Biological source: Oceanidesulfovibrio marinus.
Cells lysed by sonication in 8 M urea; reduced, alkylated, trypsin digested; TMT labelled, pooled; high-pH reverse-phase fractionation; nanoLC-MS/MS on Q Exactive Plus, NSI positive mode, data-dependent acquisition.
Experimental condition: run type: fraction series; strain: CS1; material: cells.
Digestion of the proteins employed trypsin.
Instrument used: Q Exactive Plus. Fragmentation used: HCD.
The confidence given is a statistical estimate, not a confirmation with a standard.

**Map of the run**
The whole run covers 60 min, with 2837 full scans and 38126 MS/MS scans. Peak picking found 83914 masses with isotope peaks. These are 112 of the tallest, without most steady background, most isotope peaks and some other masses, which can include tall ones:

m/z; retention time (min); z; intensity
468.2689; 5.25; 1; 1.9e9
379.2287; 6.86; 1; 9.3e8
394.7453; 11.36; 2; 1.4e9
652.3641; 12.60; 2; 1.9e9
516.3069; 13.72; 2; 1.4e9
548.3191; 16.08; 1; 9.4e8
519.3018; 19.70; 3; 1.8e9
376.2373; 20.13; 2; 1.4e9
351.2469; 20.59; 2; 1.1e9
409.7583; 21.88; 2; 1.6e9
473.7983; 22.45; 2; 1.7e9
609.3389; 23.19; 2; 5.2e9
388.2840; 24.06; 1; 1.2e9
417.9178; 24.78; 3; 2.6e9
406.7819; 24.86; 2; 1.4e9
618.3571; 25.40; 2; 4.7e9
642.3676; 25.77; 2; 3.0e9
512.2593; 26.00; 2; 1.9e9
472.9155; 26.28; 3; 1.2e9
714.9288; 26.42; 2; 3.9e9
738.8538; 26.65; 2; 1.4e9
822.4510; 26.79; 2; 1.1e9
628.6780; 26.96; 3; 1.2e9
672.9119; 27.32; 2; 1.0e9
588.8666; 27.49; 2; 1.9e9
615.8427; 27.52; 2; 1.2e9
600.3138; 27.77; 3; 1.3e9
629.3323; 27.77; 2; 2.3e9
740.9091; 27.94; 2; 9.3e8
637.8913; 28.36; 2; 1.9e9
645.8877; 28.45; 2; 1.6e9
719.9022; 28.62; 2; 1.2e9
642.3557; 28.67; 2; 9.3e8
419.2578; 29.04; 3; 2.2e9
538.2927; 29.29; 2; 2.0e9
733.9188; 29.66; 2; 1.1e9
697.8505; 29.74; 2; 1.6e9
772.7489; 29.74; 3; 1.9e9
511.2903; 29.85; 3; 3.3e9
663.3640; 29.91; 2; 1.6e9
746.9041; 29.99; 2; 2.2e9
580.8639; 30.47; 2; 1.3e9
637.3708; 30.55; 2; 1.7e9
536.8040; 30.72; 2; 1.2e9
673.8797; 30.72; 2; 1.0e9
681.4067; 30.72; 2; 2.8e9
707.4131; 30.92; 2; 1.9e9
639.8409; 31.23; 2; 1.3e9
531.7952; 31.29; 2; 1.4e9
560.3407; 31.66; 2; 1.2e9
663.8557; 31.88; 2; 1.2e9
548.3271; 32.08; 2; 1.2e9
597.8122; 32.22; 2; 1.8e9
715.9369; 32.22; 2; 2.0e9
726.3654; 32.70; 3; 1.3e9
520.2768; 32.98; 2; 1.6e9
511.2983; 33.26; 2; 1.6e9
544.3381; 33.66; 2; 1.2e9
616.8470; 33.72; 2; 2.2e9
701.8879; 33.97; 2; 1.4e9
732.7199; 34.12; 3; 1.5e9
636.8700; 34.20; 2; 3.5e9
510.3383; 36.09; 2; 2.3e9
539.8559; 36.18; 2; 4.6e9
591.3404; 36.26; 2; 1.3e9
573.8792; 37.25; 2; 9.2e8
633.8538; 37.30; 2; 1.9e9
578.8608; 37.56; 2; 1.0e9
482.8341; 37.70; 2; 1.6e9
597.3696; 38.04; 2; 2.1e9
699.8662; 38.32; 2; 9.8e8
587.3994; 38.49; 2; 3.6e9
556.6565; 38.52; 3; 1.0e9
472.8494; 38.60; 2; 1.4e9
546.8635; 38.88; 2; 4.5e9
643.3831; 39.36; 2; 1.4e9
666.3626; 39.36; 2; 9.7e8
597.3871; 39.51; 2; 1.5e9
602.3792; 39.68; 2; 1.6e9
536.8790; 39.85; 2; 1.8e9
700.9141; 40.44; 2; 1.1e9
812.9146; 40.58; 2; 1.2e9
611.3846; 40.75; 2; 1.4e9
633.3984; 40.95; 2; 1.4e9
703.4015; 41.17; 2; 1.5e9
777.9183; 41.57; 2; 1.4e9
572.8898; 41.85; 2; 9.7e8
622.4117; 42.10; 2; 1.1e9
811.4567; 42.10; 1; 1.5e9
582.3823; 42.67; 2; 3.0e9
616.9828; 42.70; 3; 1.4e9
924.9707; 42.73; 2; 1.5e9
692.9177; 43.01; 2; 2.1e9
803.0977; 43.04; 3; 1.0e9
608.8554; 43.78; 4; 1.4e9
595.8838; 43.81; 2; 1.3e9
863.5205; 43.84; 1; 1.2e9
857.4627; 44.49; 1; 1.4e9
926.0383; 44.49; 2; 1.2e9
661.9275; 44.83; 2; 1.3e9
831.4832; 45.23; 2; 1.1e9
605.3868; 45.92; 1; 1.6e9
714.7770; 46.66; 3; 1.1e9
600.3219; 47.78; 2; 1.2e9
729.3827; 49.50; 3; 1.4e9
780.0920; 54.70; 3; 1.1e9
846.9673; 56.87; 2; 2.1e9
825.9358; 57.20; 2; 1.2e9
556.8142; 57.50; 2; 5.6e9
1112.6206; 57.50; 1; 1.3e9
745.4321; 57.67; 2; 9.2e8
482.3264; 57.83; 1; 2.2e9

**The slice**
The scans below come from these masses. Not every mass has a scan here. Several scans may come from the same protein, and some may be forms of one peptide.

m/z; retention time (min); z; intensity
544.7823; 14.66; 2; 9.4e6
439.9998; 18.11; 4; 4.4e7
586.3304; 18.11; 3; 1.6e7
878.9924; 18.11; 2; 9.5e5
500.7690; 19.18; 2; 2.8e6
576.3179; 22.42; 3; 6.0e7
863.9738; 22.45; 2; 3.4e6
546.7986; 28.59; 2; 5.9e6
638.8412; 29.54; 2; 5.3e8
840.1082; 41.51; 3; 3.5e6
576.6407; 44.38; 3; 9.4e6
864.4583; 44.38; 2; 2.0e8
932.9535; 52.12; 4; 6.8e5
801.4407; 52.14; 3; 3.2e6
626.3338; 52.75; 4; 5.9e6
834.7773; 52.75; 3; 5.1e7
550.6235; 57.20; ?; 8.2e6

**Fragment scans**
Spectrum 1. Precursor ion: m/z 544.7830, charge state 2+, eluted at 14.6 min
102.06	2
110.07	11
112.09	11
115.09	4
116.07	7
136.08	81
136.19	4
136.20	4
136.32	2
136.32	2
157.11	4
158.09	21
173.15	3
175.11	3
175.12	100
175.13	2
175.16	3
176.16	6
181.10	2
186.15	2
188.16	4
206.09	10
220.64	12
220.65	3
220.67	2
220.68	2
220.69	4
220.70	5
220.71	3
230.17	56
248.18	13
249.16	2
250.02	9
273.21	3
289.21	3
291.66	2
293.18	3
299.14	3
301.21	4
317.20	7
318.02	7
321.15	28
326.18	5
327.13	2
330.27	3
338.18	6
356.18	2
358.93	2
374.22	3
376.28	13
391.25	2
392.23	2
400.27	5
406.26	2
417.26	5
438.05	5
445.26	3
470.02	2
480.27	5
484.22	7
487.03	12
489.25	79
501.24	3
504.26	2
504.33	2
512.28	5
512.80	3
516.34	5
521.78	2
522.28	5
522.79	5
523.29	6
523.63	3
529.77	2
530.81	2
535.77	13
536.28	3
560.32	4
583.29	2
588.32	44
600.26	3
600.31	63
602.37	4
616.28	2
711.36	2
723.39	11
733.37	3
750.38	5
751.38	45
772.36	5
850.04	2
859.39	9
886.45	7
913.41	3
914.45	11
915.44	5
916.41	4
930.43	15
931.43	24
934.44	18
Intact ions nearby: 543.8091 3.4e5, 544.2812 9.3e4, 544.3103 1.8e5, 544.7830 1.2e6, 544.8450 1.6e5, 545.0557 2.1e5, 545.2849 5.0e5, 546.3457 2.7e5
Peptide matches:
1. (+229.16)-SGDVYYR - very strong
Protein: Cysteine--tRNA ligase (cysS, A0ABX6NER0)
Peak annotations:
imm. R-NH3: 112.09
imm. Y: 136.08
y1-H2O: 157.11
y1-NH3: 158.09
y1: 175.12
intact tag: 230.17
a1: 289.21
YY-CO internal: 299.14
b1: 317.20
y2-NH3: 321.15
YY internal: 327.13
y2: 338.18
b2: 374.22
y3-NH3: 484.22
b3: 489.25
y3: 501.24
p-H2O(2+): 535.77
a4: 560.32
y4-NH3: 583.29
b4: 588.32
y4: 600.31
a5: 723.39
b5-H2O: 733.37
b5: 751.38
y6: 772.36
a6: 886.45
b6: 914.45

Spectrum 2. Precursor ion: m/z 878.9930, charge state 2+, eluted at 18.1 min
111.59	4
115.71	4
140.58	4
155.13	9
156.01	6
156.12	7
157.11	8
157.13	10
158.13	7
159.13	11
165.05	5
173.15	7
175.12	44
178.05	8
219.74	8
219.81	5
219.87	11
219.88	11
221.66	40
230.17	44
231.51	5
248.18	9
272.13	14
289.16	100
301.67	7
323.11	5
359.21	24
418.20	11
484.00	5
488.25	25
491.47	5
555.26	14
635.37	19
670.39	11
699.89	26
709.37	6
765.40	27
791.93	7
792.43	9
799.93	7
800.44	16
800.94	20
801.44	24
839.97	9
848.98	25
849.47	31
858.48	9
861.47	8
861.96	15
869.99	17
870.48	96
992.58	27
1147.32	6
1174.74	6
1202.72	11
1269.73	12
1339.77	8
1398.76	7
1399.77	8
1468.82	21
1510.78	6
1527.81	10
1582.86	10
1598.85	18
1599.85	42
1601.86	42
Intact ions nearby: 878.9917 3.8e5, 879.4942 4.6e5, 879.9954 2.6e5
Peptide matches:
1. (+229.16)-EEFK(+229.16)PIHENR - very strong
Protein: Cysteine--tRNA ligase (cysS, A0ABX6NER0)
Peak annotations:
y1-H2O: 157.11
y1: 175.12
intact tag: 230.17
y2-NH3: 272.13
y2: 289.16
b1: 359.21
y3: 418.20
b2: 488.25
y4: 555.26
y8(2+): 635.37
b7(2+): 670.39
y9(2+): 699.89
y6: 765.40
b9(2+): 791.93
b9(2+)+i: 792.43
p-H2O(2+): 869.99
p-NH3(2+): 870.48
b4: 992.58
b6: 1202.72
y8: 1269.73
b7: 1339.77
y9: 1398.76
y9+i: 1399.77
b8: 1468.82
b9: 1582.86

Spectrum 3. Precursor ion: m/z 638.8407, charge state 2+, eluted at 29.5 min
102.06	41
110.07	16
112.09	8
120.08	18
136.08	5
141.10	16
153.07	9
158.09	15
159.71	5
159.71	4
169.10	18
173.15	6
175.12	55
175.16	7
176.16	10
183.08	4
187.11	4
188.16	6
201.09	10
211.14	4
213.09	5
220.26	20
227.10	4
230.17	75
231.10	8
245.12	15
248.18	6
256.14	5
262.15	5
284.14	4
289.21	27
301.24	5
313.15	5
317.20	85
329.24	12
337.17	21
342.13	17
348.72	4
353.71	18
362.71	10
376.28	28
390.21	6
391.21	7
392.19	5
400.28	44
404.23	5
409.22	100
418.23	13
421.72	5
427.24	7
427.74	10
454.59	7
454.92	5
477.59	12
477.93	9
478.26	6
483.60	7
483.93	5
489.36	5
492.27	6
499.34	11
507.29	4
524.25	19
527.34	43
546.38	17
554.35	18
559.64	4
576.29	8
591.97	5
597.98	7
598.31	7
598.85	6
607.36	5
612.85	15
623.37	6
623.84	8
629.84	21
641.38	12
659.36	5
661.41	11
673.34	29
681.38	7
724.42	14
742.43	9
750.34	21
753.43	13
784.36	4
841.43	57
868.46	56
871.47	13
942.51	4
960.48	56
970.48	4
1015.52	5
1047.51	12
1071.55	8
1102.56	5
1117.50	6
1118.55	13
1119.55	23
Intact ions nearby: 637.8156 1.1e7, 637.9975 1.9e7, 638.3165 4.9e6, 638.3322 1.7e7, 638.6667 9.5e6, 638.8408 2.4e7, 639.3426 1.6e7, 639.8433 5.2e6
Peptide matches:
1. (+229.16)-SPLPEDFSR - very strong
Protein: Cysteine--tRNA ligase (cysS, A0ABX6NER0)
Peak annotations:
imm. E: 102.06
imm. R-NH3: 112.09
imm. F: 120.08
y1-NH3: 158.09
y1: 175.12
intact tag: 230.17
y2-NH3: 245.12
y2: 262.15
a1: 289.21
b1: 317.20
PED internal: 342.13
y3-H2O: 391.21
y3-NH3: 392.19
y3: 409.22
a3: 499.34
y4: 524.25
b3: 527.34
p-H2O(2+): 629.84
y6: 750.34
b5: 753.43
b6: 868.46
y8: 960.48
b7: 1015.52
b8: 1102.56
Likely interfering peptide: (+229.16)-VAPGSTEAEPAPWTNR, charge 3, m/z 638.00; its peaks: y3 390.21, b2 400.28, b4 554.35, y4 576.29, b5 641.38, y5 673.34, b6 742.43, y7 841.43, b7 871.47, b8 942.51, y8 970.48, b9 1071.55

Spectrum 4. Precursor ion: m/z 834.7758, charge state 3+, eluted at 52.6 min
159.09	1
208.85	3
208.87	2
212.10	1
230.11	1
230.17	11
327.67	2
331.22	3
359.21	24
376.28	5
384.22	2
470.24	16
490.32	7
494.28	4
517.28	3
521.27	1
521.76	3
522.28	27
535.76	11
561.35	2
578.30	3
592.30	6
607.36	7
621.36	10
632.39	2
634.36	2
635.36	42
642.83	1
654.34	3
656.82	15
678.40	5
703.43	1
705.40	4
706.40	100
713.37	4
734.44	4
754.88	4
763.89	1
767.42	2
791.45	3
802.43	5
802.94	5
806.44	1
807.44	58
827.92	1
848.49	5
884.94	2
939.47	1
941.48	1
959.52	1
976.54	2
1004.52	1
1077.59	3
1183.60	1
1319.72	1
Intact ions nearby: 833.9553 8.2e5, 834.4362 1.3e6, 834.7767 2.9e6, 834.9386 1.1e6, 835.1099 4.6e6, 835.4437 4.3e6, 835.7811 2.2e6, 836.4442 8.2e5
Peptide matches:
1. (+229.16)-ATDHIGDMIELTQNLMNK(+229.16) - very strong
Protein: Cysteine--tRNA ligase (cysS, A0ABX6NER0)
Peak annotations:
intact tag: 230.17
b4(2+): 327.67
y4-NH3(2+): 359.21
y1: 376.28
b5(2+): 384.22
b7(2+): 470.24
y2: 490.32
b3: 517.28
b8(2+): 535.76
b9(2+): 592.30
y3: 621.36
b4: 654.34
b10(2+): 656.82
b11(2+): 713.37
y4: 734.44
b12-H2O(2+): 754.88
b12(2+): 763.89
b5: 767.42
b6-H2O: 806.44
b13(2+): 827.92
y5: 848.49
b14(2+): 884.94
b7: 939.47
b15(2+): 941.48
y6-NH3: 959.52
y6: 976.54
y7: 1077.59
b9: 1183.60
y9: 1319.72

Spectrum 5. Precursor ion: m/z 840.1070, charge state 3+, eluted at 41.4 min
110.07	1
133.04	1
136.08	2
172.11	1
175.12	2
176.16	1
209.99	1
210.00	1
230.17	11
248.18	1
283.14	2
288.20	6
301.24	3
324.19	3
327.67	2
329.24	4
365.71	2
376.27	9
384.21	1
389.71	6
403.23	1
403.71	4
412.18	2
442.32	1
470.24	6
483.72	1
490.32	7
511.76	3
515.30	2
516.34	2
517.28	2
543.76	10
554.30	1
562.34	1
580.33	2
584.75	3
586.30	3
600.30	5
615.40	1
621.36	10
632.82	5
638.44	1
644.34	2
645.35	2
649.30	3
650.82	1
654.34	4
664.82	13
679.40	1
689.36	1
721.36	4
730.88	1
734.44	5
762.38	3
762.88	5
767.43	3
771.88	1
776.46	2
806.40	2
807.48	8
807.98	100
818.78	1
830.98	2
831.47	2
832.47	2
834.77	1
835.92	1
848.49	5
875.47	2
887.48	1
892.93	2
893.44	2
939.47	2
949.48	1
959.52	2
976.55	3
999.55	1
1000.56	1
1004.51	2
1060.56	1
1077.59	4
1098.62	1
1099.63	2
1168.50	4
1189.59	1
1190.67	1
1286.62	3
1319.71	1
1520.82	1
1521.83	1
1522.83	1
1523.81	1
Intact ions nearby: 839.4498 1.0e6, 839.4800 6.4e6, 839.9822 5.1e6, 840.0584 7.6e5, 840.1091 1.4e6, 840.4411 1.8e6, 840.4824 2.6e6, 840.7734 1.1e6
Relative to scan 4, this peptide measures about 15.99 Da heavier. Recurring here: that scan's y1, y2, y3, y4, y5, y6, y7 and y9. Moved by the same mass, divided by the ion's charge: that scan's b8(2+) to 543.76, b9(2+) to 600.30, b10(2+) to 664.82, b11(2+) to 721.36, b12(2+) to 771.88.
Peptide matches:
1. (+229.16)-ATDHIGDM(+15.99)IELTQNLMNK(+229.16) - very strong
Protein: Cysteine--tRNA ligase (cysS, A0ABX6NER0)
Peak annotations:
imm. H: 110.07
intact tag: 230.17
b4(2+): 327.67
y1: 376.27
b5(2+): 384.21
b7(2+): 470.24
y2: 490.32
b3: 517.28
b8(2+): 543.76
b9(2+): 600.30
y3: 621.36
b4: 654.34
b10(2+): 664.82
b11(2+): 721.36
y4: 734.44
b12-H2O(2+): 762.88
b5: 767.43
b12(2+): 771.88
b13(2+): 835.92
y5: 848.49
b14(2+): 892.93
b14(2+)+i: 893.44
b7: 939.47
b15(2+): 949.48
y6-NH3: 959.52
y6: 976.55
y7-NH3: 1060.56
y7: 1077.59
y8: 1190.67
y9: 1319.71
Likely interfering peptide: (+229.16)-VGEEIEIVGM(+15.99)K(+229.16), charge 2, m/z 839.48; its peaks: b3 515.30, y3 580.33, y4 679.40, b7 999.55, b8 1098.62

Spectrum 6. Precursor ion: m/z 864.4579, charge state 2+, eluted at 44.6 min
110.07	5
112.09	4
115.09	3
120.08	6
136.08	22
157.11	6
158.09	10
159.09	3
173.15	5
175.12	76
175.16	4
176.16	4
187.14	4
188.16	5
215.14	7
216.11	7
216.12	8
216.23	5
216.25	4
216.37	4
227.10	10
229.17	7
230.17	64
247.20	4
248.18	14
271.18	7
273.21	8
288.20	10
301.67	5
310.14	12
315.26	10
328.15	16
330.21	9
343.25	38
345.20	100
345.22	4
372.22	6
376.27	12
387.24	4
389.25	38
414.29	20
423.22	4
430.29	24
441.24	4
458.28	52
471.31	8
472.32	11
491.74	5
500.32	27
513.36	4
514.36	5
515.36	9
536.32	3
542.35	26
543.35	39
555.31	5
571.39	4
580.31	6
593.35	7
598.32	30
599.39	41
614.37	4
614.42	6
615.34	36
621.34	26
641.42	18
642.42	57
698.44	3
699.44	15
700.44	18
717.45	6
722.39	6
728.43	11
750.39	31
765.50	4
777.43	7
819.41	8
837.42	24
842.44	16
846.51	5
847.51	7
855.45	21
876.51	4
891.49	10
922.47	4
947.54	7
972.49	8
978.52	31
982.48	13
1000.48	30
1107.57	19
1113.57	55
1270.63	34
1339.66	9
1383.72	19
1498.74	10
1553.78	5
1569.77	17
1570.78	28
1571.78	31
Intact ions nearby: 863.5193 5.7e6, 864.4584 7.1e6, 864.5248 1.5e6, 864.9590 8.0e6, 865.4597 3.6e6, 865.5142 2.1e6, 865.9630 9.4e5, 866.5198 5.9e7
Peptide matches:
1. (+229.16)-DIYESYLPETLR - very strong
Protein: Cysteine--tRNA ligase (cysS, A0ABX6NER0)
Peak annotations:
imm. R-NH3: 112.09
imm. Y: 136.08
y1-H2O: 157.11
y1-NH3: 158.09
y1: 175.12
TL-CO internal: 187.14
TL internal: 215.14
PE internal: 227.10
intact tag: 230.17
y2-NH3: 271.18
y2: 288.20
PET-H2O internal: 310.14
PET internal: 328.15
b1: 345.20
y3-NH3: 372.22
y3: 389.25
a2: 430.29
LPET internal: 441.24
b2: 458.28
a3: 593.35
y5-NH3: 598.32
y5: 615.34
b3: 621.34
a4: 722.39
y6: 728.43
b4: 750.39
b5-H2O: 819.41
b5: 837.42
p-H2O(2+): 855.45
y7: 891.49
a6: 972.49
y8: 978.52
b6-H2O: 982.48
b6: 1000.48
y9: 1107.57
b7: 1113.57
y10: 1270.63
b9: 1339.66
y11: 1383.72

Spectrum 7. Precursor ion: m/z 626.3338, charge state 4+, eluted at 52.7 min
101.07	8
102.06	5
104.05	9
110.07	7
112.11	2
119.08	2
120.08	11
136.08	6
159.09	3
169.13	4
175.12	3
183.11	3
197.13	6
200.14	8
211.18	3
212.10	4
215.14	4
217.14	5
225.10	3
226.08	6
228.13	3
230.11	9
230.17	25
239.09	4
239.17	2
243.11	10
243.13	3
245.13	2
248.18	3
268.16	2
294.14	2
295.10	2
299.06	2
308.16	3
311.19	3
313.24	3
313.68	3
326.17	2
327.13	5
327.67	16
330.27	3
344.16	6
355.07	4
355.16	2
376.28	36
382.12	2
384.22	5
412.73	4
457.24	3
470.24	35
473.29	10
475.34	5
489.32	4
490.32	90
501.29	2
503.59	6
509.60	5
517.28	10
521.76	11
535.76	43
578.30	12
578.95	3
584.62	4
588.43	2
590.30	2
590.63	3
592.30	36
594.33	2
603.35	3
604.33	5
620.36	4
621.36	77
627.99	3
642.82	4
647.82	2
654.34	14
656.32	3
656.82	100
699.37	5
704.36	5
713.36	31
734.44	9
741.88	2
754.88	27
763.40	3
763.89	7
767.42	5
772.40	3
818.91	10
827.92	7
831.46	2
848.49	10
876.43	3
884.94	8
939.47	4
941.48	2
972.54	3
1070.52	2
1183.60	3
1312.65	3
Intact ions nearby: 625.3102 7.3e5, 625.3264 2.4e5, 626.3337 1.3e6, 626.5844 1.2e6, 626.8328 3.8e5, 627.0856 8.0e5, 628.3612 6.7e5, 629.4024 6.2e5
The same neutral mass as scan 4, at another charge and at about the same time. The peaks in common include that scan's b13(2+), b14(2+), b15(2+), y1, y2, y3, y4 and y5.
Peptide matches:
1. (+229.16)-ATDHIGDMIELTQNLMNK(+229.16) - very strong
Protein: Cysteine--tRNA ligase (cysS, A0ABX6NER0)
Peak annotations:
imm. Q: 101.07
imm. E: 102.06
imm. M: 104.05
imm. H: 110.07
LT-H2O internal: 197.13
NL-CO internal: 200.14
TQ-H2O internal: 212.10
LT internal: 215.14
MI-CO internal: 217.14
NL internal: 228.13
TQ internal: 230.11
intact tag: 230.17
QN internal: 243.11
IE internal: 243.13
MI internal: 245.13
y3(2+): 311.19
b4(2+): 327.67
TQN internal: 344.16
y1: 376.28
b5(2+): 384.22
b6(2+): 412.73
LTQN internal: 457.24
b7(2+): 470.24
y2-NH3: 473.29
y2: 490.32
b3: 517.28
b8(2+): 535.76
b9(2+): 592.30
y3-H2O: 603.35
y3-NH3: 604.33
y3: 621.36
b10-H2O(2+): 647.82
b4: 654.34
b10(2+): 656.82
b11-H2O(2+): 704.36
b11(2+): 713.36
y4: 734.44
b12-H2O(2+): 754.88
b12(2+): 763.89
b5: 767.42
b13-H2O(2+): 818.91
b13(2+): 827.92
y5-NH3: 831.46
y5: 848.49
b14-NH3(2+): 876.43
b14(2+): 884.94
b7: 939.47
b15(2+): 941.48
b8: 1070.52
b9: 1183.60
b10: 1312.65

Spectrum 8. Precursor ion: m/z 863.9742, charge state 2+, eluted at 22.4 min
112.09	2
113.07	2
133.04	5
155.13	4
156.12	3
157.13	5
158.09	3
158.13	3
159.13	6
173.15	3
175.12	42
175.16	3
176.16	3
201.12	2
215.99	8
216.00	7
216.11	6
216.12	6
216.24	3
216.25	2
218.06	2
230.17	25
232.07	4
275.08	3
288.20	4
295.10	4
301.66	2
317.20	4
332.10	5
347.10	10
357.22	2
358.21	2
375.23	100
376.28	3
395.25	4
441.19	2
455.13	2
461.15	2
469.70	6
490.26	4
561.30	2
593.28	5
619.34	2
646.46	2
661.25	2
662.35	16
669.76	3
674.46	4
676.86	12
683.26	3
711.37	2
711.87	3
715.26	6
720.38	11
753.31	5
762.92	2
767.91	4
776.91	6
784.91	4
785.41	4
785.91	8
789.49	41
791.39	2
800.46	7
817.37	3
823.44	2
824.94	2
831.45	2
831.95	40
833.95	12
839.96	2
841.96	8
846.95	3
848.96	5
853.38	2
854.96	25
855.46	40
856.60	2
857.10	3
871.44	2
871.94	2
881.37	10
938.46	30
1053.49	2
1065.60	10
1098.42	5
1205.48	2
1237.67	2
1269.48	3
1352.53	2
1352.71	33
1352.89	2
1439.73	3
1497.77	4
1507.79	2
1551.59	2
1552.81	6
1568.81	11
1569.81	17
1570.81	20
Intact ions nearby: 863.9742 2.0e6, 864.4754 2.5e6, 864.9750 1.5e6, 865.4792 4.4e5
Peptide matches:
1. (+229.16)-SK(+229.16)DFETADSIR - very strong
Protein: Cysteine--tRNA ligase (cysS, A0ABX6NER0)
Peak annotations:
imm. R-NH3: 112.09
y1-NH3: 158.09
y1: 175.12
SI internal: 201.12
intact tag: 230.17
y2: 288.20
b1: 317.20
y3-H2O: 357.22
y3-NH3: 358.21
y3: 375.23
y4: 490.26
y5: 561.30
b7(2+): 619.34
a2: 646.46
y6: 662.35
b2: 674.46
b8(2+): 676.86
b9-H2O(2+): 711.37
b9-NH3(2+): 711.87
b9(2+): 720.38
b10-H2O(2+): 767.91
b10(2+): 776.91
b3: 789.49
y7: 791.39
p-H2O(2+): 854.96
p-NH3(2+): 855.46
y8: 938.46
y9: 1053.49
b5: 1065.60
b7: 1237.67
b8: 1352.71
b9: 1439.73
b10: 1552.81

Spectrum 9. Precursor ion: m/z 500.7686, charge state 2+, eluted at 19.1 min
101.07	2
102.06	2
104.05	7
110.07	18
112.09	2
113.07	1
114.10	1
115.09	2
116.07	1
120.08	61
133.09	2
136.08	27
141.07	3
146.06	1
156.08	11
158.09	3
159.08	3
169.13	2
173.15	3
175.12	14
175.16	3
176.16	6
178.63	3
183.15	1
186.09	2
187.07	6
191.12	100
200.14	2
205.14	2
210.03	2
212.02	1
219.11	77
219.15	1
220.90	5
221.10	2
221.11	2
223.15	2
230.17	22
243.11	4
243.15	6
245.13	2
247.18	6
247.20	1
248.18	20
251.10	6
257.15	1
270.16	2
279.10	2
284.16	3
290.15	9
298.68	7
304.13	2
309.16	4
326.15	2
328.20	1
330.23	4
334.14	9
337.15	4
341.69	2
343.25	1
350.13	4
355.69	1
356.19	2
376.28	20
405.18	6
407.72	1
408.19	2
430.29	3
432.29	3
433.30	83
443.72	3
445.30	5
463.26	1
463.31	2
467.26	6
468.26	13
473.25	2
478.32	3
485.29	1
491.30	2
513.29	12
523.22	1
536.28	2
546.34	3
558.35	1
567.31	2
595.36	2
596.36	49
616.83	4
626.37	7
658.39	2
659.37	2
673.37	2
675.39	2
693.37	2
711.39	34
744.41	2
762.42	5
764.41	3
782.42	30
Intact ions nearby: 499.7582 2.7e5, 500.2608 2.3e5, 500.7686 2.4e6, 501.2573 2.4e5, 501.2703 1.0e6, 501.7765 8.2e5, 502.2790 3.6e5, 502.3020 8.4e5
Peptide matches:
1. AFADYGK(+229.16) - strong
Protein: Cysteine--tRNA ligase (cysS, A0ABX6NER0)
Peak annotations:
imm. F: 120.08
imm. Y: 136.08
AD-CO internal: 159.08
AD internal: 187.07
a2: 191.12
b2: 219.11
intact tag: 230.17
DY-CO internal: 251.10
DY internal: 279.10
b3: 290.15
FAD internal: 334.14
ADY internal: 350.13
y1: 376.28
b4: 405.18
y2: 433.30
y3: 596.36
y4-H2O: 693.37
y4: 711.39
y5-H2O: 764.41
y5: 782.42

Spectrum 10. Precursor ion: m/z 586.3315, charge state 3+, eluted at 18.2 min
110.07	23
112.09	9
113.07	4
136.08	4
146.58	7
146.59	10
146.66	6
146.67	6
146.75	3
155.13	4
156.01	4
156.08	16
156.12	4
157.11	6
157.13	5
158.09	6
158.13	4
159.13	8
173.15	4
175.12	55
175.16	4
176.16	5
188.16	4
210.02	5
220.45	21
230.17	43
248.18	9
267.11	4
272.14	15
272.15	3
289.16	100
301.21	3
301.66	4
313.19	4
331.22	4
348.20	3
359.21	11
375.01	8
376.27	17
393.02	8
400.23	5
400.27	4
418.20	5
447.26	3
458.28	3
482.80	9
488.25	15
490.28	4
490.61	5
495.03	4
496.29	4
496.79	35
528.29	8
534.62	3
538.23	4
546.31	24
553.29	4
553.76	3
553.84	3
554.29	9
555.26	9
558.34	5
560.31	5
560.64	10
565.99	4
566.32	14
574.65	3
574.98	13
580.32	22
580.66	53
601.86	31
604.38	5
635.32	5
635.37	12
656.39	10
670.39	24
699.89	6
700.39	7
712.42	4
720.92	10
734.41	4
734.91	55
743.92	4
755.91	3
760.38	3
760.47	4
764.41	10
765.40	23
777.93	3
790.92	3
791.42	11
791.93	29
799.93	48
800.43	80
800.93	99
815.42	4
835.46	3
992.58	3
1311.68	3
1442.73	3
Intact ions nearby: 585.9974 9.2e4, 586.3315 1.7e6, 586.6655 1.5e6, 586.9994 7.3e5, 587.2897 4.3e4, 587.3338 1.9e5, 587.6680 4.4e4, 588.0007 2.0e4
The same neutral mass as scan 2, at another charge and at about the same time. Shared peaks include scan 2's b9(2+), y1, y2, y3, y4, y6, y8(2+) and y9(2+).
Peptide matches:
1. (+229.16)-EEFK(+229.16)PIHENR - very strong
Protein: Cysteine--tRNA ligase (cysS, A0ABX6NER0)
Peak annotations:
imm. H: 110.07
imm. R-NH3: 112.09
y1-H2O: 157.11
y1-NH3: 158.09
y1: 175.12
intact tag: 230.17
HE internal: 267.11
y2-NH3: 272.14
y2: 289.16
a1: 331.22
PIH internal: 348.20
b1: 359.21
y3: 418.20
b2: 488.25
b4(2+): 496.79
y4-NH3: 538.23
y4: 555.26
p-H2O(3+): 580.32
p-NH3(3+): 580.66
b6(2+): 601.86
b3: 635.32
y8(2+): 635.37
b7(2+): 670.39
y9(2+): 699.89
y9(2+)+i: 700.39
b8(2+): 734.91
y6: 765.40
b9(2+): 791.93
b4: 992.58

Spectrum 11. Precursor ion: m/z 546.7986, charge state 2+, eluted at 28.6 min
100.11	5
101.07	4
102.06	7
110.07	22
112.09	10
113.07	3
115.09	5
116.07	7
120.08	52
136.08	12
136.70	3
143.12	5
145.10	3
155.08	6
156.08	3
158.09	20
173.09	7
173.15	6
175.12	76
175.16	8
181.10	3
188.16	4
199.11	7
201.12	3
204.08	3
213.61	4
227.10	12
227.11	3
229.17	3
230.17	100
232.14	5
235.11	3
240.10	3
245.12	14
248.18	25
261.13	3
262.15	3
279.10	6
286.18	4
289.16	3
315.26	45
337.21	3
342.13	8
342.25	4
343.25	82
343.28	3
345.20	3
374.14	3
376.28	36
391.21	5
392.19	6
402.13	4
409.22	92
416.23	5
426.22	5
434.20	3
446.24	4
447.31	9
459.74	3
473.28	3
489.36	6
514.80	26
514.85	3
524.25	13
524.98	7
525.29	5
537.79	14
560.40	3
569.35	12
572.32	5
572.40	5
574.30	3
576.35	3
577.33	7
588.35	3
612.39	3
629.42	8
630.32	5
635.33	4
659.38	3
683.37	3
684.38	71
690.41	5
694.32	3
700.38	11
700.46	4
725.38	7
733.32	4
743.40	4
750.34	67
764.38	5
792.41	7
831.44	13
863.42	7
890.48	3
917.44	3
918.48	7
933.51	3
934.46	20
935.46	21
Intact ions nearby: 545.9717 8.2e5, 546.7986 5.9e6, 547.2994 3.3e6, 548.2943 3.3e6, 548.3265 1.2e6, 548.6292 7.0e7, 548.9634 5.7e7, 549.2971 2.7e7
Against scan 3, the neutral mass is about 184.08 Da lighter. The peaks in common include scan 3's y1, y2, y3, y4 and y6. Moved by the same mass: scan 3's b3 to 343.25 (b1 here), b5 to 569.35 (b3 here), b6 to 684.38 (b4 here), b7 to 831.44 (b5 here), b8 to 918.48 (b6 here).
Peptide matches:
1. (+229.16)-LPEDFSR - strong
Protein: Cysteine--tRNA ligase (cysS, A0ABX6NER0)
Peak annotations:
imm. E: 102.06
imm. R-NH3: 112.09
imm. F: 120.08
y1-NH3: 158.09
y1: 175.12
PE-CO internal: 199.11
PE internal: 227.10
intact tag: 230.17
FS internal: 235.11
y2-NH3: 245.12
y2: 262.15
a1: 315.26
PED internal: 342.13
b1: 343.25
y3-H2O: 391.21
y3-NH3: 392.19
y3: 409.22
y4: 524.25
p-H2O(2+): 537.79
b3: 569.35
b4: 684.38
y6-NH3: 733.32
y6: 750.34
b5: 831.44
a6: 890.48
b6: 918.48

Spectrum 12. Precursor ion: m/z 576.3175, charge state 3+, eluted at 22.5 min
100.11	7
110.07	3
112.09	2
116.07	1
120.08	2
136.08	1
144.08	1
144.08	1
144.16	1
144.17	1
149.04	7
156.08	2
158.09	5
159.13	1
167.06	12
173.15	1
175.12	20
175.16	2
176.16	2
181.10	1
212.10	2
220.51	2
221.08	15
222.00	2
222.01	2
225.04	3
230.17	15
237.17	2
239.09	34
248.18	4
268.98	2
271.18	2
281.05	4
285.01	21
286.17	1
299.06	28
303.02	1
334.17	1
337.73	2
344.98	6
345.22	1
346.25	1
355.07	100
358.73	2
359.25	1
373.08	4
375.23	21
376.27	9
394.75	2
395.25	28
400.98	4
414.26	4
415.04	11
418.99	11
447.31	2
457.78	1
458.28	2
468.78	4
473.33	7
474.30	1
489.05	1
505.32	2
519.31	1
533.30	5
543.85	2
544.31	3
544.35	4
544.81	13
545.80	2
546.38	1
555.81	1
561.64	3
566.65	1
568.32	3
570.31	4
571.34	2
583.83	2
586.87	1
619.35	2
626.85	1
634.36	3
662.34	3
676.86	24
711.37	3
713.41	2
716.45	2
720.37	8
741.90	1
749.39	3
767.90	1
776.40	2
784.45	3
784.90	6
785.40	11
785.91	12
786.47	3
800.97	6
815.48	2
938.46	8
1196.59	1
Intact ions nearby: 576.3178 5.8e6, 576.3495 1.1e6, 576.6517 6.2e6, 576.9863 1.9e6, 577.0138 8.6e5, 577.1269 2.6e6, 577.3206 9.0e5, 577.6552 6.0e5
Same neutral mass as scan 8, at another charge and at about the same time. Recurring here: that scan's b7(2+), b8(2+), b9(2+), y1, y3, y6 and y8.
Peptide matches:
1. (+229.16)-SK(+229.16)DFETADSIR - very strong
Protein: Cysteine--tRNA ligase (cysS, A0ABX6NER0)
Peak annotations:
imm. R-NH3: 112.09
imm. F: 120.08
y1-NH3: 158.09
y1: 175.12
intact tag: 230.17
y2-NH3: 271.18
b2(2+): 337.73
y3: 375.23
b3(2+): 395.25
b4(2+): 468.78
b5(2+): 533.30
p-H2O(3+): 570.31
b6(2+): 583.83
b7(2+): 619.35
y6: 662.34
b8(2+): 676.86
b9-H2O(2+): 711.37
b9(2+): 720.37
b10-H2O(2+): 767.90
y8: 938.46

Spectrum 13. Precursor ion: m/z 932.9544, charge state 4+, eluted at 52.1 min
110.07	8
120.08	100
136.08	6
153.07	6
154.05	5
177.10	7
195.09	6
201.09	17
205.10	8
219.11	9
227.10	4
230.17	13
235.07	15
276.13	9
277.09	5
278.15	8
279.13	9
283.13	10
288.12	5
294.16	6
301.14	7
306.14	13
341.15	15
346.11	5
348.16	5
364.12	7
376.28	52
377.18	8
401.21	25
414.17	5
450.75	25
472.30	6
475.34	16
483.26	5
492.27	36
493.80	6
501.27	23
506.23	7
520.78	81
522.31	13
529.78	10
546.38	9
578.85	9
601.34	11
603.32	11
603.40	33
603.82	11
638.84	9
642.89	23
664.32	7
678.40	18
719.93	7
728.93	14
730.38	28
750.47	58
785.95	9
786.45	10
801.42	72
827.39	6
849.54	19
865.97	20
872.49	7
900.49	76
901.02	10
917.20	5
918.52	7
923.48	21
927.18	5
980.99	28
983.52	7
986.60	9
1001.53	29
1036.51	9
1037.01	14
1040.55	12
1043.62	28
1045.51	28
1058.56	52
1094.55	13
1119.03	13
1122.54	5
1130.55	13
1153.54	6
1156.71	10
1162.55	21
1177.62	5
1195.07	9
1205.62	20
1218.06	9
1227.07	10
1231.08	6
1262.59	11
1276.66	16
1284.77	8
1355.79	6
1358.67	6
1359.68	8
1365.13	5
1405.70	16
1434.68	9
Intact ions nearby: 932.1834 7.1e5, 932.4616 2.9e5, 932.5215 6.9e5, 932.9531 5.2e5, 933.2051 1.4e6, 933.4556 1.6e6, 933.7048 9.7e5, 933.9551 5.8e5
Peptide matches:
1. (+229.16)-ELEEAVTGFAESM(+15.99)EDDC(+57.02)NTAGAIGHVFGAVK(+229.16) - very strong
Protein: Cysteine--tRNA ligase (cysS, A0ABX6NER0)
Peak annotations:
imm. H: 110.07
imm. F: 120.08
GF-CO internal: 177.10
GH internal: 195.09
EA internal: 201.09
GF internal: 205.10
FA internal: 219.11
intact tag: 230.17
SM(+15.99) internal: 235.07
GFA internal: 276.13
M(+15.99)E internal: 277.09
AES internal: 288.12
GHV internal: 294.16
TGF internal: 306.14
ESM(+15.99)-H2O internal: 346.11
FAE internal: 348.16
ESM(+15.99) internal: 364.12
y1: 376.28
TGFA internal: 377.18
b2: 472.30
y2: 475.34
y7(2+): 493.80
y8(2+): 522.31
y3: 546.38
y9(2+): 578.85
b3: 601.34
y4: 603.40
y11(2+): 642.89
y12(2+): 678.40
y13(2+): 728.93
b4: 730.38
y5: 750.47
y14(2+): 785.95
y14(2+)+i: 786.45
b5: 801.42
y6: 849.54
y15(2+): 865.97
a6: 872.49
b6: 900.49
y16(2+): 923.48
y17(2+): 980.99
b7-H2O: 983.52
y7: 986.60
b7: 1001.53
y18-H2O(2+): 1036.51
y18-H2O(2+)+i: 1037.01
b8-H2O: 1040.55
y8: 1043.62
y18(2+): 1045.51
b8: 1058.56
y19(2+): 1119.03
y20-CH4SO(2+): 1130.55
y20-H2O(2+): 1153.54
y9: 1156.71
y20(2+): 1162.55
a9: 1177.62
y21-CH4SO(2+): 1195.07
b9: 1205.62
y21-H2O(2+): 1218.06
y21(2+): 1227.07
y22(2+): 1262.59
b10: 1276.66
y11: 1284.77
y12: 1355.79
b11: 1405.70

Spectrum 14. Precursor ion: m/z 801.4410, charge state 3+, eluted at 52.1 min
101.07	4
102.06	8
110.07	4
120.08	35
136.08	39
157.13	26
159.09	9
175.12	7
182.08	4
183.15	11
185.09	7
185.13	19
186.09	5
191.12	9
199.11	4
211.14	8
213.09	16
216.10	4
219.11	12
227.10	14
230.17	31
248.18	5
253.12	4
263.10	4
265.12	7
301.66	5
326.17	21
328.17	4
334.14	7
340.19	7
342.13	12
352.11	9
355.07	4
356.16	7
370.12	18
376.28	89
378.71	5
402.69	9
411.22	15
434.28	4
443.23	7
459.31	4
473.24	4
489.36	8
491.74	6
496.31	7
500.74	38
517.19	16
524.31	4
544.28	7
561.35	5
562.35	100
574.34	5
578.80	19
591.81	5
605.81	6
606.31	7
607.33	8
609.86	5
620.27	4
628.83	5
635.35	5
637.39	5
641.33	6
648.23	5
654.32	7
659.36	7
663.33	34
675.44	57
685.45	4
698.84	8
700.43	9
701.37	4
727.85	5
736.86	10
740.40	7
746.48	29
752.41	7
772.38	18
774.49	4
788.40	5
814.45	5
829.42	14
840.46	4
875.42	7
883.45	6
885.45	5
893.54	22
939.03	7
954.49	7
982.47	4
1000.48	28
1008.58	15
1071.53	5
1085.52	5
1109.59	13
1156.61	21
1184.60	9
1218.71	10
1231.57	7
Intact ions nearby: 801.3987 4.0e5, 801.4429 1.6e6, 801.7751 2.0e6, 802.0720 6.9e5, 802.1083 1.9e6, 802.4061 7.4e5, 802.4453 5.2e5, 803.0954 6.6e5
Peptide matches:
1. IAPDEGK(+229.16)EDPLDFALWK(+229.16) - very strong
Protein: Cysteine--tRNA ligase (cysS, A0ABX6NER0)
Peak annotations:
imm. E: 102.06
imm. F: 120.08
a2: 157.13
imm. W: 159.09
b2: 185.13
intact tag: 230.17
DPL internal: 326.17
DFA internal: 334.14
PDE internal: 342.13
y1: 376.28
PLDF internal: 473.24
PLDFA internal: 544.28
y2: 562.35
y8(2+): 609.86
b10(2+): 641.33
DEGK(+229.16) internal: 659.36
y3: 675.44
y4: 746.48
PDEGK(+229.16)E internal: 885.45
y5: 893.54
y12(2+): 939.03
y6: 1008.58
y15(2+): 1109.59
a9: 1156.61
b9: 1184.60
y8: 1218.71

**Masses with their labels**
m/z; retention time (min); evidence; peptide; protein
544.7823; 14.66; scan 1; (+229.16)-SGDVYYR; cysS
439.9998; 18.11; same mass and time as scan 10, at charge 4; (+229.16)-EEFK(+229.16)PIHENR; cysS
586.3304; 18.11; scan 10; (+229.16)-EEFK(+229.16)PIHENR; cysS
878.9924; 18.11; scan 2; (+229.16)-EEFK(+229.16)PIHENR; cysS
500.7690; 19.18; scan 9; AFADYGK(+229.16); cysS
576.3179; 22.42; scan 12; (+229.16)-SK(+229.16)DFETADSIR; cysS
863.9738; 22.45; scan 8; (+229.16)-SK(+229.16)DFETADSIR; cysS
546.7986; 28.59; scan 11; (+229.16)-LPEDFSR; cysS
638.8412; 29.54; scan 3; (+229.16)-SPLPEDFSR; cysS
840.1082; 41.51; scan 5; (+229.16)-ATDHIGDM(+15.99)IELTQNLMNK(+229.16); cysS
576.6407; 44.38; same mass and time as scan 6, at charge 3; (+229.16)-DIYESYLPETLR; cysS
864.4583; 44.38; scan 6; (+229.16)-DIYESYLPETLR; cysS
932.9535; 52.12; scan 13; (+229.16)-ELEEAVTGFAESM(+15.99)EDDC(+57.02)NTAGAIGHVFGAVK(+229.16); cysS
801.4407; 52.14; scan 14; IAPDEGK(+229.16)EDPLDFALWK(+229.16); cysS
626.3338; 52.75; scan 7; (+229.16)-ATDHIGDMIELTQNLMNK(+229.16); cysS
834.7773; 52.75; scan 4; (+229.16)-ATDHIGDMIELTQNLMNK(+229.16); cysS
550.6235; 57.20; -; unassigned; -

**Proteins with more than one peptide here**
- Scans 1, 2, 3, 4, 5, 6, 7, 8, 9, 10, 11, 12, 13 and 14: 10 peptides of Cysteine--tRNA ligase (cysS, A0ABX6NER0). These scans cover residues 12-21, 113-130, 138-144, 147-153, 168-184, 278-289, 337-376 and 453-463 of its 485 residues.